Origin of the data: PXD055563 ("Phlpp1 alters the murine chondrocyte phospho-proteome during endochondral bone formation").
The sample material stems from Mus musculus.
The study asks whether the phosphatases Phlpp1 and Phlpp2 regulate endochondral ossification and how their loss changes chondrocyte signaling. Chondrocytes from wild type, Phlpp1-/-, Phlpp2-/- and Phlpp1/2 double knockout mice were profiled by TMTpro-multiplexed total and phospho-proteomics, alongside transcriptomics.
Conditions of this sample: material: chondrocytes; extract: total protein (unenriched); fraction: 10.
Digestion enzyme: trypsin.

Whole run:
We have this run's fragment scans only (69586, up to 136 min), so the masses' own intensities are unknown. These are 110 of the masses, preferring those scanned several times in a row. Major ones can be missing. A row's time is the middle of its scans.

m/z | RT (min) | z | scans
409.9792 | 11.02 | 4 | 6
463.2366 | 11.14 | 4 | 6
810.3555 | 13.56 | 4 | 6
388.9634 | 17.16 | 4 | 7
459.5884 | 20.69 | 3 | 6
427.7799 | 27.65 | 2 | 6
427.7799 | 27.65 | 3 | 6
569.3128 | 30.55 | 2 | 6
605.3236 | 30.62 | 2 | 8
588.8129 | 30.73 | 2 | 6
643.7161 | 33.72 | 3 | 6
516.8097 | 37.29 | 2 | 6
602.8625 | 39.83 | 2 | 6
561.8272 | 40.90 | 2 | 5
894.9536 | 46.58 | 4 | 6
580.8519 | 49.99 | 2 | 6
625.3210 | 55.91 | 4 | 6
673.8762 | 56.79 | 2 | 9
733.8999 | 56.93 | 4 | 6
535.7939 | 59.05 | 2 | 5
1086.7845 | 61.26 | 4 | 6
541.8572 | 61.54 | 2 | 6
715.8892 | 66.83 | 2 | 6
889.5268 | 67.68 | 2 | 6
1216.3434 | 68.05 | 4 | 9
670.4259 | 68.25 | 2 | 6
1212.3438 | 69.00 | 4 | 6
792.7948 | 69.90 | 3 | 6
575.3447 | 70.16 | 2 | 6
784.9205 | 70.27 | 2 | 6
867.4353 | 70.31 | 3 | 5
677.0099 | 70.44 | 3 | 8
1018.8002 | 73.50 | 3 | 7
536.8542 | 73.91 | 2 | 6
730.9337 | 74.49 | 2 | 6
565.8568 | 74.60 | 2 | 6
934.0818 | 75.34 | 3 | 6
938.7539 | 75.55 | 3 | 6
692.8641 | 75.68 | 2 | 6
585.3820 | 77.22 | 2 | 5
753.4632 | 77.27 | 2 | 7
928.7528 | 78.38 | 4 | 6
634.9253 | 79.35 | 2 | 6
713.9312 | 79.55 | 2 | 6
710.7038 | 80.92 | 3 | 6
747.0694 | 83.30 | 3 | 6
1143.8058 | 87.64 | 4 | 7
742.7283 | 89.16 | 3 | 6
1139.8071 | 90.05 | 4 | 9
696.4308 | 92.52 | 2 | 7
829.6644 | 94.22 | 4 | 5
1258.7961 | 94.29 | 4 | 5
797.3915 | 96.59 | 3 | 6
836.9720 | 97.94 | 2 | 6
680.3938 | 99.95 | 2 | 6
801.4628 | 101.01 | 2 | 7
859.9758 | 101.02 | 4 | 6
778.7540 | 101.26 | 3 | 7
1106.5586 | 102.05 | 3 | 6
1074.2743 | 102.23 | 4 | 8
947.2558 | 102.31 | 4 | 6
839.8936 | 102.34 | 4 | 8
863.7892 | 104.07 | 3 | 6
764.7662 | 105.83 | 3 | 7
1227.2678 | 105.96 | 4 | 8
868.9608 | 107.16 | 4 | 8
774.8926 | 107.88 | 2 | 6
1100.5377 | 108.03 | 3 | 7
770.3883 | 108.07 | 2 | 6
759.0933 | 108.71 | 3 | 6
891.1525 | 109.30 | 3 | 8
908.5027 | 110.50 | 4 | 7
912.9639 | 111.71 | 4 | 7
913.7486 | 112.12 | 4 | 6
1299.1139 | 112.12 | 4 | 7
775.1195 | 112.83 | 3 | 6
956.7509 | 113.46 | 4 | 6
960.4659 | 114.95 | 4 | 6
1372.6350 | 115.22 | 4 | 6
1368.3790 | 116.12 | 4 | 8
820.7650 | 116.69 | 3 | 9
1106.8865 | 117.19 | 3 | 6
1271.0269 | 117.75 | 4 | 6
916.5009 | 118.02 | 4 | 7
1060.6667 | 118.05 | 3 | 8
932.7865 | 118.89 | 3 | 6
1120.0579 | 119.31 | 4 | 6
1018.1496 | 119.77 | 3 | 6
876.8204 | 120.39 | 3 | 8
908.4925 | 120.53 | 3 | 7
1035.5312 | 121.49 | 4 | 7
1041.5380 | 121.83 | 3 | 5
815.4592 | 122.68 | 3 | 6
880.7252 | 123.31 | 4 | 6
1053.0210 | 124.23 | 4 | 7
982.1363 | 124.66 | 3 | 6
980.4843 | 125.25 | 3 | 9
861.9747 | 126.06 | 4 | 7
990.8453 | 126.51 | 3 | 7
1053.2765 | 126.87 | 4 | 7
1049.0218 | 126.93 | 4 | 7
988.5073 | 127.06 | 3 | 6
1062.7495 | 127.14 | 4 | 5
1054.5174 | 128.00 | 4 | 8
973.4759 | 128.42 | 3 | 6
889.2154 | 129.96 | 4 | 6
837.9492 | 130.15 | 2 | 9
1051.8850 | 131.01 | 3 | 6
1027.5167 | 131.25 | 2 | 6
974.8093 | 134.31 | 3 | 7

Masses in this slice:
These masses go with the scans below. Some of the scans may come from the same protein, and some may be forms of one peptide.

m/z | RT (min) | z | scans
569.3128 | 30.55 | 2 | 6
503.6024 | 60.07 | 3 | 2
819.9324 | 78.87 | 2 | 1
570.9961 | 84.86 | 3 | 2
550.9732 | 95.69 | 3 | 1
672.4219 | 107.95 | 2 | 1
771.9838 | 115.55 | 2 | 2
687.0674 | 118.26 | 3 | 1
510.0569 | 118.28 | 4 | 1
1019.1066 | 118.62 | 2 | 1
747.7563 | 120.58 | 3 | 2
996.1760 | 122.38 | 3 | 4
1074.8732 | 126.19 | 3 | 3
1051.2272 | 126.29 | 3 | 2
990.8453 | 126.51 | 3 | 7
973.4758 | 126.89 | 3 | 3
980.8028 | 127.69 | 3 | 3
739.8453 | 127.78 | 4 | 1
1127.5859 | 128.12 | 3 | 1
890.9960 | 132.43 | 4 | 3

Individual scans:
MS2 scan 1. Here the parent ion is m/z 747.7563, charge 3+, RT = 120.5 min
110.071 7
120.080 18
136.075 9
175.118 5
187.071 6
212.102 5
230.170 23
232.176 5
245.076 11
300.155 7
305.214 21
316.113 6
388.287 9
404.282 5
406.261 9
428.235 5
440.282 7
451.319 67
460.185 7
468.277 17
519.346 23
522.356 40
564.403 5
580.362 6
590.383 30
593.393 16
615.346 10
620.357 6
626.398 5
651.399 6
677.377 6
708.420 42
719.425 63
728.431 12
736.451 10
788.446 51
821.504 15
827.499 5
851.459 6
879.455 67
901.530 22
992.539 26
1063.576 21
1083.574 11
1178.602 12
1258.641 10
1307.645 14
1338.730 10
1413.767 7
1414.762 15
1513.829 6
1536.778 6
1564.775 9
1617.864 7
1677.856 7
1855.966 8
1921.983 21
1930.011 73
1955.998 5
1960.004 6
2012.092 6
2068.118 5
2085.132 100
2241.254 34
Suggested sequence: [+304.2071]-TIAEC[+57.0215]LADELINAAK[+304.2071] as its M+1 isotope - 0.90
From: Small ribosomal subunit protein uS7 (Rps5, P97461)
What each peak is:
int LAD	300.155
tag ion	305.214
int ADE	316.113
b1	406.261
y1	451.319
int C[+57.0215]LAD	460.185
b2	519.346
y2	522.356
b3	590.383
y3	593.393
b4	719.425
a5	851.459
b5	879.455
b6	992.539
b7	1063.576
b8	1178.602
b9	1307.645

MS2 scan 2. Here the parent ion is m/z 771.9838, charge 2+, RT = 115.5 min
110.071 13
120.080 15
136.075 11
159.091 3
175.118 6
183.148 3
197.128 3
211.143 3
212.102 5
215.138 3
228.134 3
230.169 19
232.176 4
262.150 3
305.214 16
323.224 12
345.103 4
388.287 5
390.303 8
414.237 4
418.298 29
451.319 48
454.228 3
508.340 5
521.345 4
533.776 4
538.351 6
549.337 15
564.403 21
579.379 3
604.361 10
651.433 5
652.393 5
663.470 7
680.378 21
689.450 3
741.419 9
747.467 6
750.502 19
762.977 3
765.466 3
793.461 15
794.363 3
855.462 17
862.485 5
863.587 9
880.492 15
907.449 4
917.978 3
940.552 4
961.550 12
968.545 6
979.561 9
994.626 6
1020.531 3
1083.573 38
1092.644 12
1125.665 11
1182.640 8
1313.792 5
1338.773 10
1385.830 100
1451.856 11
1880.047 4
Suggested sequence: [+304.2071]-IMMLSVLK[+304.2071] - 0.99
From: UDP-glucose:glycoprotein glucosyltransferase 1 (Uggt1, Q6P5E4)
What each peak is:
tag ion	305.214
a1	390.303
b1	418.298
y1	451.319
a2	521.345
b2	549.337
y2	564.403
y3	663.470
b3	680.378
y4	750.502
p-H2O++	762.977
a4	765.466
b4	793.461
b5-H2O	862.485
y5	863.587
b5	880.492
b6-H2O	961.550
b6	979.561
y6	994.626
b7	1092.644
y7	1125.665

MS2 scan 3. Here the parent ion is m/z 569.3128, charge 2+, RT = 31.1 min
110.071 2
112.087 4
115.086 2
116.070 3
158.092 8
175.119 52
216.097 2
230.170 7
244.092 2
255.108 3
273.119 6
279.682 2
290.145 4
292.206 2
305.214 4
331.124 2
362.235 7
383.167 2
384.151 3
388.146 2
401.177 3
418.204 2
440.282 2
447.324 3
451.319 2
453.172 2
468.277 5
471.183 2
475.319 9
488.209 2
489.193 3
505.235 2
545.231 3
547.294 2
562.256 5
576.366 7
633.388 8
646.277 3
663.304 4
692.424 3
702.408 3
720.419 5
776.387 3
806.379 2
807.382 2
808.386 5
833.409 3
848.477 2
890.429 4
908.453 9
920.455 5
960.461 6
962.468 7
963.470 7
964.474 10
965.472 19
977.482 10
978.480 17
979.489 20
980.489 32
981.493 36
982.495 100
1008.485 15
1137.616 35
Suggested sequence: [+304.2071]-GLTGSQDR - 0.99
From: Ubiquitin-like modifier-activating enzyme 1 (Uba1, Q02053)
What each peak is:
immonium R-NH3	112.087
y1-NH3	158.092
y1	175.119
y2-NH3	273.119
y2	290.145
tag ion	305.214
int SQD	331.124
b1	362.235
int GSQD	388.146
y3-NH3	401.177
y3	418.204
a2	447.324
b2	475.319
y4-NH3	488.209
y4	505.235
y5-NH3	545.231
y5	562.256
b3	576.366
b4	633.388
y6-NH3	646.277
y6	663.304
a5	692.424
b5-H2O	702.408
b5	720.419
y7	776.387
b6	848.477
p	1137.616

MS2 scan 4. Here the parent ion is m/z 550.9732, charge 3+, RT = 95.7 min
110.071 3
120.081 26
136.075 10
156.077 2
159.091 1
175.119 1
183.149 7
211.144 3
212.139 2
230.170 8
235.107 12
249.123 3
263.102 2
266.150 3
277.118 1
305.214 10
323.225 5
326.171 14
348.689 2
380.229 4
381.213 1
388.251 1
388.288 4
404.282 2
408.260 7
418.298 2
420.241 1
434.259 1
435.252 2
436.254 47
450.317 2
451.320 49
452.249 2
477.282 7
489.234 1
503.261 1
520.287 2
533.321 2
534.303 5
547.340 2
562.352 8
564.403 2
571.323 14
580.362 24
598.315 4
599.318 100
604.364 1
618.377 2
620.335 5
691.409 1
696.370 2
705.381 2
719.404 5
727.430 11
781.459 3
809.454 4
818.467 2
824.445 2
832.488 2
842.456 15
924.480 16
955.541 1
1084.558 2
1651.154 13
Suggested sequence: [+304.2071]-MYPIDFEK[+304.2071] - 0.99
From: Ubiquitin-like modifier-activating enzyme 1 (Uba1, Q02053) (or a close relative)
What each peak is:
immonium F	120.081
immonium Y	136.075
int PI-CO	183.149
int PI	211.144
int DF-CO	235.107
int FE-CO	249.123
int DF	263.102
int FE	277.118
tag ion	305.214
int PID	326.171
a1	408.260
b1	436.254
y1	451.320
int YPID	489.234
y2-H2O	562.352
a2	571.323
y2	580.362
b2	599.318
b3	696.370
y3	727.430
a4	781.459
b4	809.454
y4-H2O	824.445
y4	842.456
b5	924.480
y5	955.541

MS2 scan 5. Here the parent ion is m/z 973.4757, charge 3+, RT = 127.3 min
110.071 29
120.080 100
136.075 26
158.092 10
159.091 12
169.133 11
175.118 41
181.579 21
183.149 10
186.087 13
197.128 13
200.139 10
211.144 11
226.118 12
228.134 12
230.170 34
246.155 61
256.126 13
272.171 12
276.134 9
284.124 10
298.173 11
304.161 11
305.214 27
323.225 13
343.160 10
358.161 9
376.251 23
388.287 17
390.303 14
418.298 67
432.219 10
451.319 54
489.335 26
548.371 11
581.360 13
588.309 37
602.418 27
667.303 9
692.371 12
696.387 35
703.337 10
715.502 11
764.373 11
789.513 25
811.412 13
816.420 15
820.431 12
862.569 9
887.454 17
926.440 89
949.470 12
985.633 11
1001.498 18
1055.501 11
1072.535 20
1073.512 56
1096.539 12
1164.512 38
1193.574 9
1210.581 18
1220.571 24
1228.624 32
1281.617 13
Suggested sequence: [+304.2071]-IYDDDFFQNLDGVANALDNIDAR - 0.99
From: Ubiquitin-like modifier-activating enzyme 1 (Uba1, Q02053)
What each peak is:
immonium F	120.080
immonium Y	136.075
y1-NH3	158.092
y1	175.118
int AN	186.087
int NL-CO	200.139
int NL	228.134
y2	246.155
int FQ	276.134
tag ion	305.214
int NLD	343.160
a1	390.303
b1	418.298
b2	581.360
y5	588.309
b3	696.387
y6	703.337
b4	811.412
y7	816.420
y8	887.454
b5	926.440
y9	1001.498
b6-H2O	1055.501
y10	1072.535
b6	1073.512
b7	1220.571
y12	1228.624

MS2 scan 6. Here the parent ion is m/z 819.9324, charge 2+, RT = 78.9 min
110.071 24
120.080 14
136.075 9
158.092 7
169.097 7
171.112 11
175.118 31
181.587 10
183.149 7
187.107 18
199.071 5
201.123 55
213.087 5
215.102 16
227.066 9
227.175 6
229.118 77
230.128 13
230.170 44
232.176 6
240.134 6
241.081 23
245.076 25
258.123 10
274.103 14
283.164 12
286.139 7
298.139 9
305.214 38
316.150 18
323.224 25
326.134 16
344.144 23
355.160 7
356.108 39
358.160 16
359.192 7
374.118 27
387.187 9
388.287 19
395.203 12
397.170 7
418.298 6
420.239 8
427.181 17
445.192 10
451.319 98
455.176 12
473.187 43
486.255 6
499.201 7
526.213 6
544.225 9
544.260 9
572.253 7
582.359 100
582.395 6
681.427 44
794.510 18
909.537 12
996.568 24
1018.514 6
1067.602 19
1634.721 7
Suggested sequence: VEEDVASDLVMK[+304.2071] - 0.99
From: UDP-glucose:glycoprotein glucosyltransferase 1 (Uggt1, Q6P5E4)
What each peak is:
int VA	171.112
int DV-CO	187.107
a2	201.123
int DV	215.102
int ED-H2O	227.066
b2	229.118
int ED	245.076
int ASD	274.103
int DVA	286.139
int SDL-H2O	298.139
tag ion	305.214
int SDL	316.150
int EDV-H2O	326.134
int EDV	344.144
int EED-H2O	356.108
b3	358.160
int EED	374.118
int ASDL	387.187
a4	445.192
y1	451.319
b4-H2O	455.176
b4	473.187
a5	544.260
b5	572.253
y2	582.359
y3	681.427
y4	794.510
y5	909.537
y6	996.568
y7	1067.602

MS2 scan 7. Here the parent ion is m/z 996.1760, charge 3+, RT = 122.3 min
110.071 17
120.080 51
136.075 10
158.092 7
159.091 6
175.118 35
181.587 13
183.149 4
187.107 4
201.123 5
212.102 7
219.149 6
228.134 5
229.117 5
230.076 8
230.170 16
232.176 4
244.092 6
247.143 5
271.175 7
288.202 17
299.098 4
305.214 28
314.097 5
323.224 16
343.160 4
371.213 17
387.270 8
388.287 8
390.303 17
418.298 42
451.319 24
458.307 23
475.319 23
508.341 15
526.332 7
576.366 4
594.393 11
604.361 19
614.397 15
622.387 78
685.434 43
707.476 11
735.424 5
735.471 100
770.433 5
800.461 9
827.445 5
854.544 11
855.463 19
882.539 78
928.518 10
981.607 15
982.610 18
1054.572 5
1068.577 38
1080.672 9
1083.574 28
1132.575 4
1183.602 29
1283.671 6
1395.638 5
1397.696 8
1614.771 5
Suggested sequence: [+304.2071]-IGFIFVVNDSEDVDGM[+15.9949]QDAGVAVLR - 0.99
From: UDP-glucose:glycoprotein glucosyltransferase 1 (Uggt1, Q6P5E4)
What each peak is:
immonium F	120.080
y1-NH3	158.092
y1	175.118
int FV-CO	219.149
int AGV	228.134
int ND	230.076
int QD	244.092
int FV	247.143
y2-NH3	271.175
y2	288.202
tag ion	305.214
int DAGV	343.160
y3	387.270
a1	390.303
b1	418.298
y4	458.307
b2	475.319
a3	594.393
y6	614.397
b3	622.387
y7	685.434
a4	707.476
b4	735.471
y8	800.461
a5	854.544
b5	882.539
y9	928.518
b6	981.607
b6 isotope	982.610
y11-CH4SO	1068.577
b7	1080.672
y11	1132.575
y12-CH4SO	1183.602
y14-CH4SO	1397.696

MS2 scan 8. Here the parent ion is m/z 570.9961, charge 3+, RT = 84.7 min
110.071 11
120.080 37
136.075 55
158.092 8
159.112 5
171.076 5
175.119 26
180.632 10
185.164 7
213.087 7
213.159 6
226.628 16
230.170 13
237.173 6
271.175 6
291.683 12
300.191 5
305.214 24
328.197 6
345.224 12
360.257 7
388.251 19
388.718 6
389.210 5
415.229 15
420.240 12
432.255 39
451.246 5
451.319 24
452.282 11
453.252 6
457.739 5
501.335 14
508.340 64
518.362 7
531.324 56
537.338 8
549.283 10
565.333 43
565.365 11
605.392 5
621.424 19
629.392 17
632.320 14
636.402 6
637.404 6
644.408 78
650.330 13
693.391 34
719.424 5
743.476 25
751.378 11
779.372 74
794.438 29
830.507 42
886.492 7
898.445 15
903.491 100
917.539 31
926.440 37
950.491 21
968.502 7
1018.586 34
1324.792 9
Suggested sequence: [+304.2071]-M[+15.9949]LQTSSVLVSGLR - 0.99
From: Ubiquitin-like modifier-activating enzyme 1 (Uba1, Q02053)
What each peak is:
y1-NH3	158.092
y1	175.119
int VL-CO	185.164
int VL	213.159
y2-NH3	271.175
int SVL	300.191
tag ion	305.214
y3-NH3	328.197
y3	345.224
y4-NH3	415.229
y4	432.255
b2-CH4SO	501.335
y5	531.324
a2	537.338
b2	565.333
b3-CH4SO	629.392
y6	644.408
b3	693.391
y7	743.476
b4	794.438
y8	830.507
y9	917.539
b6-H2O	950.491
b6	968.502
y10	1018.586

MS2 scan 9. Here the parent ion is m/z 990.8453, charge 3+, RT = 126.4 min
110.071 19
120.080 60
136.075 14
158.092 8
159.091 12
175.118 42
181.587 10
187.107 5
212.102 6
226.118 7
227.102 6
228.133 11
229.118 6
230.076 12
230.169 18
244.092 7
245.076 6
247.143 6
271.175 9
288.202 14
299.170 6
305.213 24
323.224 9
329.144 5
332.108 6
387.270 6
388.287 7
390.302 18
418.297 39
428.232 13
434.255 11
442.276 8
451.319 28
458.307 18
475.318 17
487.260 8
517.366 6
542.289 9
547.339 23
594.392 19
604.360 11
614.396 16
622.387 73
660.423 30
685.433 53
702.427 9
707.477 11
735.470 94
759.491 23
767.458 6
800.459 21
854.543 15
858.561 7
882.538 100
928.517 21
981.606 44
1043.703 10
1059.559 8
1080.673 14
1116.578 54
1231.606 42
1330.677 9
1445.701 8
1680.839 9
Compared with scan 7, this peptide measures about 15.99 Da lighter. The peaks in common include scan 7's y1, y2, y3, y4, y6, y7, y8 and y9. Shifted by that mass: that scan's y11 to 1116.578.
Suggested sequence: [+304.2071]-IGFIFVVNDSEDVDGMQDAGVAVLR - 0.99
From: UDP-glucose:glycoprotein glucosyltransferase 1 (Uggt1, Q6P5E4)
What each peak is:
immonium F	120.080
y1-NH3	158.092
y1	175.118
int AGV	228.133
int ND	230.076
int QD	244.092
int ED	245.076
int FV	247.143
y2-NH3	271.175
y2	288.202
int AGVA	299.170
tag ion	305.213
int VND	329.144
int DSE	332.108
y3	387.270
a1	390.302
b1	418.297
y4	458.307
b2	475.318
a3	594.392
y6	614.396
b3	622.387
y7	685.433
a4	707.477
b4	735.470
y8	800.459
a5	854.543
b5	882.538
y9	928.517
b6	981.606
y10	1059.559
b7	1080.673
y11	1116.578
y12	1231.606
y13	1330.677
y14	1445.701

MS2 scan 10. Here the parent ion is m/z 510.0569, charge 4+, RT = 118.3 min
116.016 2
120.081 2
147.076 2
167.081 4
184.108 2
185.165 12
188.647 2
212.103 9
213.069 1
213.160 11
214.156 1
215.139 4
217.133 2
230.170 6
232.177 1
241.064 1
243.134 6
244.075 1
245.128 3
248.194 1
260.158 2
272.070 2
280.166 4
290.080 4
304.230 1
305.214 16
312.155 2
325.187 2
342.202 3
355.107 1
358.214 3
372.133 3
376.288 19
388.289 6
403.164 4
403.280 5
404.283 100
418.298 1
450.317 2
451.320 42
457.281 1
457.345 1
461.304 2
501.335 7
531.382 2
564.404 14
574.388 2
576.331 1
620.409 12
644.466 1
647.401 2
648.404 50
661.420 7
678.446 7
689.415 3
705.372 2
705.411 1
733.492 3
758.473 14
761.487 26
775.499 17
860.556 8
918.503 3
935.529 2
Suggested sequence: [+304.2071]-VPFLVLEC[+57.0215]PNLK[+304.2071] - 0.99
From: Oligosaccharyltransferase complex subunit OSTC (Ostc, Q78XF5)
What each peak is:
immonium F	120.081
int PN-CO	184.108
int LV-CO	185.165
int PN	212.103
int LV	213.160
int LE-CO	215.139
int PF-CO	217.133
int LE	243.134
int PF	245.128
int EC[+57.0215]-H2O	272.070
int EC[+57.0215]	290.080
tag ion	305.214
int PNL	325.187
int VLE	342.202
int PFL	358.214
int C[+57.0215]PN	372.133
a1	376.288
int LEC[+57.0215]	403.164
b1	404.283
y1	451.320
int PFLV	457.281
b2	501.335
y2	564.404
a3	620.409
b3	648.404
y3-NH3	661.420
y3	678.446
a4	733.492
y4-NH3	758.473
b4	761.487
y4	775.499
b5	860.556
y5-NH3	918.503
y5	935.529

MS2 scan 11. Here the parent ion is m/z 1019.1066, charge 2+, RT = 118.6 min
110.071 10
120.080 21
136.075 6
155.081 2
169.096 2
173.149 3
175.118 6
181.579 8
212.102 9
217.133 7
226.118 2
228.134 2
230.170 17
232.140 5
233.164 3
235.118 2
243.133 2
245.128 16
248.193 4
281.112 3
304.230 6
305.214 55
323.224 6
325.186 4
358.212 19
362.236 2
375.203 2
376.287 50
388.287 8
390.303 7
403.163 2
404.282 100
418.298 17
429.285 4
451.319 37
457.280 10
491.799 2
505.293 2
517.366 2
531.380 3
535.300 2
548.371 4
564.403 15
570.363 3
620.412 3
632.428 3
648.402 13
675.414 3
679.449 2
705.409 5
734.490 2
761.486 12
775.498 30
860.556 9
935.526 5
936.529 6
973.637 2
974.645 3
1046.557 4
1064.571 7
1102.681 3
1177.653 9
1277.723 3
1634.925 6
Same neutral mass as scan 10, in a different charge state and at about the same time. Recurring here: that scan's b1, b3, b4, b5, y1, y2, y4 and y5.
Suggested sequence: [+304.2071]-VPFLVLEC[+57.0215]PNLK[+304.2071] - 0.99
From: Oligosaccharyltransferase complex subunit OSTC (Ostc, Q78XF5)
What each peak is:
immonium F	120.080
int PN	212.102
int PF-CO	217.133
int NL	228.134
int LE	243.133
int PF	245.128
tag ion	305.214
int PNL	325.186
int PFL	358.212
a1	376.287
int LEC[+57.0215]	403.163
b1	404.282
y1	451.319
int PFLV	457.280
y2	564.403
int PFLVL	570.363
a3	620.412
b3	648.402
b4	761.486
y4	775.498
b5	860.556
y5	935.526
y5 isotope	936.529
b6	973.637
y6-H2O	1046.557
y6	1064.571
b7	1102.681
y7	1177.653

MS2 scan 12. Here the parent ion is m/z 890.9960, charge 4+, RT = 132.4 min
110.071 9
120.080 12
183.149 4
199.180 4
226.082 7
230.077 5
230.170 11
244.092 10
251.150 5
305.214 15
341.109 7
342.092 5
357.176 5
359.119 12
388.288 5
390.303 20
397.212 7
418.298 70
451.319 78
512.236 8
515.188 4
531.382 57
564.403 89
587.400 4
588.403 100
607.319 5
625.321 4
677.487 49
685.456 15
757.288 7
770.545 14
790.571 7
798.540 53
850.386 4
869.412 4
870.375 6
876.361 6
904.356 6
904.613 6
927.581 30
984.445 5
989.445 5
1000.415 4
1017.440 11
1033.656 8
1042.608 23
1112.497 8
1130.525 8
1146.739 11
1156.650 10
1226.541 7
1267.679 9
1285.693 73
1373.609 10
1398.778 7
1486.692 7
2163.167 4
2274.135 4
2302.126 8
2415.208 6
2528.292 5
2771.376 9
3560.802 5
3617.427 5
Suggested sequence: [+304.2071]-IIGPLEDNELFNQDDFHLLENIILK[+304.2071] - 0.99
From: UDP-glucose:glycoprotein glucosyltransferase 1 (Uggt1, Q6P5E4)
What each peak is:
immonium H	110.071
immonium F	120.080
int NE-H2O	226.082
int DN	230.077
int NE	244.092
int HL	251.150
tag ion	305.214
int EDN-H2O	341.109
int NEL	357.176
int EDN	359.119
a1	390.303
b1	418.298
y1	451.319
int DDFH	515.188
b2	531.382
y2	564.403
b3	588.403
y3	677.487
b4	685.456
a5	770.545
y4	790.571
b5	798.540
y5	904.613
b6	927.581
y6	1033.656
b7	1042.608
y7	1146.739
b8	1156.650
b9-H2O	1267.679
b9	1285.693
b10	1398.778
y15	2163.167
a17	2274.135
b17	2302.126
b18	2415.208
b19	2528.292
b21	2771.376

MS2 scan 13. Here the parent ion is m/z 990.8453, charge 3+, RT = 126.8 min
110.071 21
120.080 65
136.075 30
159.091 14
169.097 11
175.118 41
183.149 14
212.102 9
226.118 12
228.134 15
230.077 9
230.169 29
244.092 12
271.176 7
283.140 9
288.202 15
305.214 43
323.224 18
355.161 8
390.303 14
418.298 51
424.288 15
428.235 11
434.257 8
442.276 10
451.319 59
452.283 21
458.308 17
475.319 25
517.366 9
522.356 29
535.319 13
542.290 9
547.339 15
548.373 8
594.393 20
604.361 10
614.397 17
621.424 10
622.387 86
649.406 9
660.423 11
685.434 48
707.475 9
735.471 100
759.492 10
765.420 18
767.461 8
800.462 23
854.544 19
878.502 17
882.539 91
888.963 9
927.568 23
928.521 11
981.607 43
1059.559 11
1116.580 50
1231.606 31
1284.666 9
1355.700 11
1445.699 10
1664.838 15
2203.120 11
Same precursor as scan 9 and at about the same time. Shared peaks include that scan's y6, y7, y8, y9, y10, y11, y12 and y14.
Suggested sequence: [+304.2071]-IGFIFVVNDSEDVDGMQDAGVAVLR - 0.99
From: UDP-glucose:glycoprotein glucosyltransferase 1 (Uggt1, Q6P5E4)
What each peak is:
immonium F	120.080
y1	175.118
int AGV	228.134
int ND	230.077
int QD	244.092
y2-NH3	271.176
y2	288.202
tag ion	305.214
a1	390.303
b1	418.298
y4	458.308
b2	475.319
a3	594.393
y6	614.397
b3	622.387
y7	685.434
a4	707.475
b4	735.471
y8	800.462
a5	854.544
b5	882.539
y9	928.521
b6	981.607
y10	1059.559
y11	1116.580
y12	1231.606
y14	1445.699

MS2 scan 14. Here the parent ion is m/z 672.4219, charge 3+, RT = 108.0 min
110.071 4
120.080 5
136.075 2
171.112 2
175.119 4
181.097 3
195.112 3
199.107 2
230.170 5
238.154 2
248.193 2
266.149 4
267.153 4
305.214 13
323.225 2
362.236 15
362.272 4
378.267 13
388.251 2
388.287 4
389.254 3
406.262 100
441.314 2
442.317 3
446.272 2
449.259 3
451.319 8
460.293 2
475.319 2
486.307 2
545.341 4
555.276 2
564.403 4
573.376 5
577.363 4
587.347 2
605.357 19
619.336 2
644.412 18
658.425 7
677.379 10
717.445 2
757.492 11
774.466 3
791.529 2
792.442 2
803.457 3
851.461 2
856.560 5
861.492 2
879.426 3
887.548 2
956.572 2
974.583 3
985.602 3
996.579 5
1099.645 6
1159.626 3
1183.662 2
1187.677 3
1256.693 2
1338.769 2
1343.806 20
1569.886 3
Suggested sequence: [+304.2071]-LGIEGLSLHNILK[+304.2071] - 0.90
From: UDP-glucose:glycoprotein glucosyltransferase 1 (Uggt1, Q6P5E4)
What each peak is:
immonium H	110.071
tag ion	305.214
y1	451.319
b2	475.319
y2	564.403
b4	717.445
b5	774.466
y4	791.529
b6	887.548
b7-H2O	956.572
b7	974.583
b10	1338.769

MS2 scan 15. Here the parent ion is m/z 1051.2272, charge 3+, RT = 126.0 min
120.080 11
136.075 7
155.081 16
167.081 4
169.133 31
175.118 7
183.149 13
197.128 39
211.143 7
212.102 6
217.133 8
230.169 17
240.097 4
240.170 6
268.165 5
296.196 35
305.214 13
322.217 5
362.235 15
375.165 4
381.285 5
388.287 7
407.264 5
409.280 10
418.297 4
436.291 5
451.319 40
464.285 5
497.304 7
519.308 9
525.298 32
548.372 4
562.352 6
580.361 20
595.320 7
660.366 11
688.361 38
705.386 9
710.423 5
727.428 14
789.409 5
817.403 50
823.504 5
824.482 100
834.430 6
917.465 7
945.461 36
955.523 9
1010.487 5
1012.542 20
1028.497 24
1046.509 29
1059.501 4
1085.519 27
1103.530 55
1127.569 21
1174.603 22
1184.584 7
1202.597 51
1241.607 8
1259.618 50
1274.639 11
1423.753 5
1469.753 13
Suggested sequence: [+304.2071]-GYYEQTGVGPLPVVLFN[+0.9840]GMPFEK[+304.2071] - 0.99
From: UDP-glucose:glycoprotein glucosyltransferase 1 (Uggt1, Q6P5E4)
What each peak is:
immonium F	120.080
immonium Y	136.075
int GP	155.081
int PV-CO	169.133
int PL-CO	183.149
int PV	197.128
int PL	211.143
int GPL	268.165
int PVV	296.196
tag ion	305.214
b1	362.235
int PLPV	407.264
int LPVV	409.280
y1	451.319
a2	497.304
b2	525.298
y2-H2O	562.352
y2	580.361
a3	660.366
b3	688.361
y3	727.428
a4	789.409
b4	817.403
y4	824.482
a5	917.465
b5	945.461
y5	955.523
y6	1012.542
b6-H2O	1028.497
b6	1046.509
b7-H2O	1085.519
b7	1103.530
y7	1127.569
a8	1174.603
b8-H2O	1184.584
b8	1202.597
b9-H2O	1241.607
b9	1259.618
y8	1274.639
b11	1469.753

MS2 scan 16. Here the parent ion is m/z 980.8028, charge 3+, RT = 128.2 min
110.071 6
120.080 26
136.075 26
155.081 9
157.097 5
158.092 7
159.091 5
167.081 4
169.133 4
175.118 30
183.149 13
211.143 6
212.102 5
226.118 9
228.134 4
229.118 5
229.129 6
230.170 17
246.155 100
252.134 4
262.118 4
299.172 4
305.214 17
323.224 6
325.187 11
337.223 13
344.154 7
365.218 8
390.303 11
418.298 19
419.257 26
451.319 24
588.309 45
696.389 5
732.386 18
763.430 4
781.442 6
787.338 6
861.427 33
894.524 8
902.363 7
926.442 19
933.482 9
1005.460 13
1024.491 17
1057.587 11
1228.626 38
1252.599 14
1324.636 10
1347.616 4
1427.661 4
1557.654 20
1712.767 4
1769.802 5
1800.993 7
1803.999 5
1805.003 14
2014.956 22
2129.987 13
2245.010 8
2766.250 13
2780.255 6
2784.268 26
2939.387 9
Suggested sequence: [+304.2071]-IYDDDFFQNLDGVANALDNIDAR + a sodium ion in place of a proton (+21.982 Da) (site open) - 0.40 / none of these - 0.60
From: Ubiquitin-like modifier-activating enzyme 1 (Uba1, Q02053), if the peptide is right
What each peak is:
immonium F	120.080
immonium Y	136.075
int GV	157.097
y1-NH3	158.092
y1	175.118
int NL	228.134
int LD	229.118
y2-NH3	229.129
y2	246.155
int NAL	299.172
tag ion	305.214
y3-NH3	344.154
a1	390.303
b1	418.298
y5	588.309
b3	696.389
b5	926.442
y12	1228.626
y13-H2O	1347.616
b11	1712.767
b12	1769.802
y18	2014.956
y19	2129.987
y20	2245.010

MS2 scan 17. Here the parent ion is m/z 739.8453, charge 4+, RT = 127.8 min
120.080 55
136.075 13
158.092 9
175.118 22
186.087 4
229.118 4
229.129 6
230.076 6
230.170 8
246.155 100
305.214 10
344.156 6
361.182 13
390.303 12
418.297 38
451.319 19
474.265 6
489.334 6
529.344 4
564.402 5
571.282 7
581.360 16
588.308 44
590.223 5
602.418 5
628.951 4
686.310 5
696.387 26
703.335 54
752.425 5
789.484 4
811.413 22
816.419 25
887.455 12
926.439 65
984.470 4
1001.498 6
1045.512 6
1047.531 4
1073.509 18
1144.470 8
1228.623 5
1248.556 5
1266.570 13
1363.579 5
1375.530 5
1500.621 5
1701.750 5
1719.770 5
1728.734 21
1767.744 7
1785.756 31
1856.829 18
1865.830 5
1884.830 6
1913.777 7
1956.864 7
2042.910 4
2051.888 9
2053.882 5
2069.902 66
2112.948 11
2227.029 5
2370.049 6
Compared with scan 5, the neutral mass is about 37.95 Da heavier. Shared peaks include scan 5's y1, y2, y5, y6, y7, y8, y9 and y12.
Suggested sequence: [+304.2071]-IYDDDFFQNLDGVANALDNIDAR and a calcium ion in place of two protons (+37.947 Da), position not fixed by the fragments - 0.90
From: Ubiquitin-like modifier-activating enzyme 1 (Uba1, Q02053)
What each peak is:
immonium F	120.080
immonium Y	136.075
y1-NH3	158.092
y1	175.118
int AN	186.087
int LD	229.118
y2-NH3	229.129
int DN	230.076
y2	246.155
tag ion	305.214
y3-NH3	344.156
y3	361.182
a1	390.303
b1	418.297
y4	474.265
y5-NH3	571.282
b2	581.360
y5	588.308
y6-NH3	686.310
b3	696.387
y6	703.335
b4	811.413
y7	816.419
y8	887.455
b5	926.439
y9-NH3	984.470
y9	1001.498
a6	1045.512
b6	1073.509
y12	1228.623
y13-H2O	1363.579
y16-NH3	1719.770
b11	1728.734
b12-H2O	1767.744
b12	1785.756
a13	1856.829
y17-H2O	1865.830
b13	1884.830
b15-H2O	2051.888
b15	2069.902

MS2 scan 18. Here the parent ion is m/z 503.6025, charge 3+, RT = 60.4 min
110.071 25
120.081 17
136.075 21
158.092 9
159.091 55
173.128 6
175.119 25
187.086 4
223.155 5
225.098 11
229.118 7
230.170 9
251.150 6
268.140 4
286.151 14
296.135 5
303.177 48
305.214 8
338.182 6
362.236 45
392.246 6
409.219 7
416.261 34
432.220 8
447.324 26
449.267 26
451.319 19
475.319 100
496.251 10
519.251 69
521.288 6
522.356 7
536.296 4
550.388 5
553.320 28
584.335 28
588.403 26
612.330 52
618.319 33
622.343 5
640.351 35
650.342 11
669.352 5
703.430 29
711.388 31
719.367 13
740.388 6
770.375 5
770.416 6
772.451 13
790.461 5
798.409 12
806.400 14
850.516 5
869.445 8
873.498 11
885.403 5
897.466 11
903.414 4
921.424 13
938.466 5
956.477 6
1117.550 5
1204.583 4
Suggested sequence: [+304.2071]-SGYWASHLAGR - 0.99
From: UDP-glucose:glycoprotein glucosyltransferase 1 (Uggt1, Q6P5E4)
What each peak is:
immonium H	110.071
immonium Y	136.075
y1-NH3	158.092
immonium W	159.091
y1	175.119
int HL-CO	223.155
int SH	225.098
int HL	251.150
y3-NH3	286.151
int ASH	296.135
y3	303.177
tag ion	305.214
int SHL	338.182
b1	392.246
int ASHL	409.219
y4	416.261
b2	449.267
y5-NH3	536.296
y5	553.320
a3	584.335
b3	612.330
y6-H2O	622.343
y6	640.351
y7	711.388
a4	770.416
b4	798.409
b5	869.445
y8	897.466
b6-H2O	938.466
b6	956.477
y10	1117.550

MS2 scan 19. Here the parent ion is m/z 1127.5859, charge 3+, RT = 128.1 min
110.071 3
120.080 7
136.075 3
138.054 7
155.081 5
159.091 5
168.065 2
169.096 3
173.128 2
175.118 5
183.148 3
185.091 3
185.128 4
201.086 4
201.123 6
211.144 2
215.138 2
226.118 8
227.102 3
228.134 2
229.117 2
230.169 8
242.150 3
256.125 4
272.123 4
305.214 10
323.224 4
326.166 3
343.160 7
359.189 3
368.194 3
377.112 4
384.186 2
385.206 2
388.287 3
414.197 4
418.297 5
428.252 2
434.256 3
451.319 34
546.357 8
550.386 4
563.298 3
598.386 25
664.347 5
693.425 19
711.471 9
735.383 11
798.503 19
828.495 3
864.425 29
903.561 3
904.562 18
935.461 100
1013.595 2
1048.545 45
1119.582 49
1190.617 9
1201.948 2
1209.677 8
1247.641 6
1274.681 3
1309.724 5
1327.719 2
Suggested sequence: [+304.2071]-EETAEALAAGVDIAEFSVGGM[+15.9949]DVSLFK[+304.2071] - 0.99
From: UDP-glucose:glycoprotein glucosyltransferase 1 (Uggt1, Q6P5E4)
What each peak is:
immonium F	120.080
int SL-CO	173.128
int AL	185.128
int AE	201.086
int SL	201.123
int AGV	228.134
int DI	229.117
int AEA	272.123
tag ion	305.214
int AGVD	343.160
int GGM[+15.9949]D	377.112
int AEAL	385.206
b1	434.256
y1	451.319
b2	563.298
y2	598.386
b3	664.347
y3	711.471
b4	735.383
y4	798.503
b5	864.425
b6	935.461
b7	1048.545
b8	1119.582
b9	1190.617
y9-CH4SO	1209.677
b10	1247.641

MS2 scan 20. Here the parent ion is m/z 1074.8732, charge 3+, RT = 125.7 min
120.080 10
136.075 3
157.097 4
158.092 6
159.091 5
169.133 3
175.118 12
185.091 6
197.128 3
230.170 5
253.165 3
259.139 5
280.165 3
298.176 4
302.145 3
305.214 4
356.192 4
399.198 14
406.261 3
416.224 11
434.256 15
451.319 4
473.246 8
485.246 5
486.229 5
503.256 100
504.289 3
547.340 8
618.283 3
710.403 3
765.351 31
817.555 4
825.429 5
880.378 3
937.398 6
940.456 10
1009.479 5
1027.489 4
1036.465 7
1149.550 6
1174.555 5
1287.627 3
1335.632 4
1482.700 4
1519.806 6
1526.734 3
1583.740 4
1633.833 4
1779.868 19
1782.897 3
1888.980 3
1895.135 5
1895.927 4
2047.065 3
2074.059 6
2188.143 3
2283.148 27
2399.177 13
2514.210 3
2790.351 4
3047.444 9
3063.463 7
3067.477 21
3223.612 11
Suggested sequence: [+304.2071]-EIYDDSFIRPVTFWIVGDFDSPSGR - 0.99
From: UDP-glucose:glycoprotein glucosyltransferase 1 (Uggt1, Q6P5E4)
What each peak is:
immonium F	120.080
immonium Y	136.075
int VG	157.097
y1-NH3	158.092
immonium W	159.091
int PV-CO	169.133
y1	175.118
int SP	185.091
int PV	197.128
int PVT-H2O	280.165
int PVT	298.176
y3-NH3	302.145
tag ion	305.214
y4-NH3	399.198
a1	406.261
y4	416.224
b1	434.256
y5-H2O	485.246
y5-NH3	486.229
y5	503.256
int SFIR	504.289
b2	547.340
y6	618.283
b3	710.403
y7	765.351
b4	825.429
y8	880.378
y9	937.398
b5	940.456
b6-H2O	1009.479
b6	1027.489
y10	1036.465
y11	1149.550
b7	1174.555
y12	1335.632
y13	1482.700
y14	1583.740
y16	1779.868
b14	2074.059
y20	2283.148
b21-NH3	2790.351

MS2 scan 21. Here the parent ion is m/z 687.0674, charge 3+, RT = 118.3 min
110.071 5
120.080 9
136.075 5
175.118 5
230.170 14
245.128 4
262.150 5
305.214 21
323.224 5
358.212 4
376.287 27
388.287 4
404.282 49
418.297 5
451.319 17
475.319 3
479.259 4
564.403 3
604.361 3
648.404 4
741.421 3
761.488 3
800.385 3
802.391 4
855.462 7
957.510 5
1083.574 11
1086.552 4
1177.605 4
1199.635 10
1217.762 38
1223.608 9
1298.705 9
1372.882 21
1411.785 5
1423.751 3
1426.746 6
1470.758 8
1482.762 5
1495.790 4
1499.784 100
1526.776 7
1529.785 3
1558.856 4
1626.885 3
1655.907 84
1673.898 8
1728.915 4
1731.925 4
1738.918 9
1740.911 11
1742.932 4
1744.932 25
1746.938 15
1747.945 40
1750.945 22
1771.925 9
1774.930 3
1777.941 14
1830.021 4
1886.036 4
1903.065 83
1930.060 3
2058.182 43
Suggested sequence: unknown

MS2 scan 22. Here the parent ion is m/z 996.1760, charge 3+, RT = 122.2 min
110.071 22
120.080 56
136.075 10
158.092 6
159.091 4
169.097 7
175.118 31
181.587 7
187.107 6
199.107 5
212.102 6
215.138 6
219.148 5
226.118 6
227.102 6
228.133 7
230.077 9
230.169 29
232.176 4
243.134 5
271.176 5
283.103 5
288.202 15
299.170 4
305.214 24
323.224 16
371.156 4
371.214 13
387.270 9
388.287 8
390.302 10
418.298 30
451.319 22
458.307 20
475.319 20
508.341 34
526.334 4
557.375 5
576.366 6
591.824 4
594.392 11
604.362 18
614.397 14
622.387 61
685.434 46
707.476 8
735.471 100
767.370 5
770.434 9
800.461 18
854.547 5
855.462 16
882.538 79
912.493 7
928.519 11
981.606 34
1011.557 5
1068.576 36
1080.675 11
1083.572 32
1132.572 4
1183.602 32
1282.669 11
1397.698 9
Same precursor as scan 7 and at about the same time. The peaks in common include that scan's y2, y3, y4, y6, y7, y8, y9 and y11.
Suggested sequence: [+304.2071]-IGFIFVVNDSEDVDGM[+15.9949]QDAGVAVLR - 0.99
From: UDP-glucose:glycoprotein glucosyltransferase 1 (Uggt1, Q6P5E4)
What each peak is:
immonium F	120.080
y1-NH3	158.092
y1	175.118
int AGV	228.133
int ND	230.077
y2-NH3	271.176
y2	288.202
int AGVA	299.170
tag ion	305.214
y3	387.270
a1	390.302
b1	418.298
y4	458.307
b2	475.319
y5	557.375
a3	594.392
y6	614.397
b3	622.387
y7	685.434
a4	707.476
b4	735.471
y8	800.461
a5	854.547
b5	882.538
y9	928.519
b6	981.606
y10-CH4SO	1011.557
y11-CH4SO	1068.576
b7	1080.675
y11	1132.572
y12-CH4SO	1183.602
y13-CH4SO	1282.669
y14-CH4SO	1397.698

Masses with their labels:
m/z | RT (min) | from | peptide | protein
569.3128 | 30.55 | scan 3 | [+304.2071]-GLTGSQDR | Uba1
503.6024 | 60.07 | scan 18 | [+304.2071]-SGYWASHLAGR | Uggt1
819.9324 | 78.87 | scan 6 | VEEDVASDLVMK[+304.2071] | Uggt1
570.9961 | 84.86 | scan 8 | [+304.2071]-M[+15.9949]LQTSSVLVSGLR | Uba1
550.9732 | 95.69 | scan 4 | [+304.2071]-MYPIDFEK[+304.2071] | Uba1 (or a close relative)
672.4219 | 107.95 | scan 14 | [+304.2071]-LGIEGLSLHNILK[+304.2071] | Uggt1
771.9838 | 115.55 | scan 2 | [+304.2071]-IMMLSVLK[+304.2071] | Uggt1
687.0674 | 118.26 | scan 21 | unlabelled | -
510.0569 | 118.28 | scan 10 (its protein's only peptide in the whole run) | [+304.2071]-VPFLVLEC[+57.0215]PNLK[+304.2071] | Ostc (rests on one peptide)
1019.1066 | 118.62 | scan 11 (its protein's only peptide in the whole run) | [+304.2071]-VPFLVLEC[+57.0215]PNLK[+304.2071] | Ostc (rests on one peptide)
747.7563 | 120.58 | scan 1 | [+304.2071]-TIAEC[+57.0215]LADELINAAK[+304.2071] as its M+1 isotope | Rps5
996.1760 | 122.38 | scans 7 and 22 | [+304.2071]-IGFIFVVNDSEDVDGM[+15.9949]QDAGVAVLR | Uggt1
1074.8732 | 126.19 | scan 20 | [+304.2071]-EIYDDSFIRPVTFWIVGDFDSPSGR | Uggt1
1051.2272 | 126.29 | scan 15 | [+304.2071]-GYYEQTGVGPLPVVLFN[+0.9840]GMPFEK[+304.2071] | Uggt1
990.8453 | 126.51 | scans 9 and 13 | [+304.2071]-IGFIFVVNDSEDVDGMQDAGVAVLR | Uggt1
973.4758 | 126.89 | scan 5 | [+304.2071]-IYDDDFFQNLDGVANALDNIDAR | Uba1
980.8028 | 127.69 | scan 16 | [+304.2071]-IYDDDFFQNLDGVANALDNIDAR and a sodium ion in place of a proton (+21.982 Da), position not fixed by the fragments (only a guess) | Uba1, if the peptide is right
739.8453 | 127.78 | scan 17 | [+304.2071]-IYDDDFFQNLDGVANALDNIDAR with a calcium ion in place of two protons (+37.947 Da); the site is not settled | Uba1
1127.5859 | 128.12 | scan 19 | [+304.2071]-EETAEALAAGVDIAEFSVGGM[+15.9949]DVSLFK[+304.2071] | Uggt1
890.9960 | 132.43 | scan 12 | [+304.2071]-IIGPLEDNELFNQDDFHLLENIILK[+304.2071] | Uggt1

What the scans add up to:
- Scans 2, 6, 7, 9, 12, 13, 14, 15, 18, 19, 20 and 22: 9 peptides of UDP-glucose:glycoprotein glucosyltransferase 1 (Uggt1, Q6P5E4). These scans cover residues 427-439, 529-553, 621-643, 751-775, 836-862, 899-923, 938-949, 1273-1280 and 1400-1410 of its 1551 residues.
- Scans 3, 4, 5, 8 and 17: 4 peptides of Ubiquitin-like modifier-activating enzyme 1 (Uba1, Q02053). These scans cover residues 69-81, 559-581, 777-784 and 844-851 of its 1058 residues. 1 of the peptides could also come from a close relative. Scan 16 may belong here too.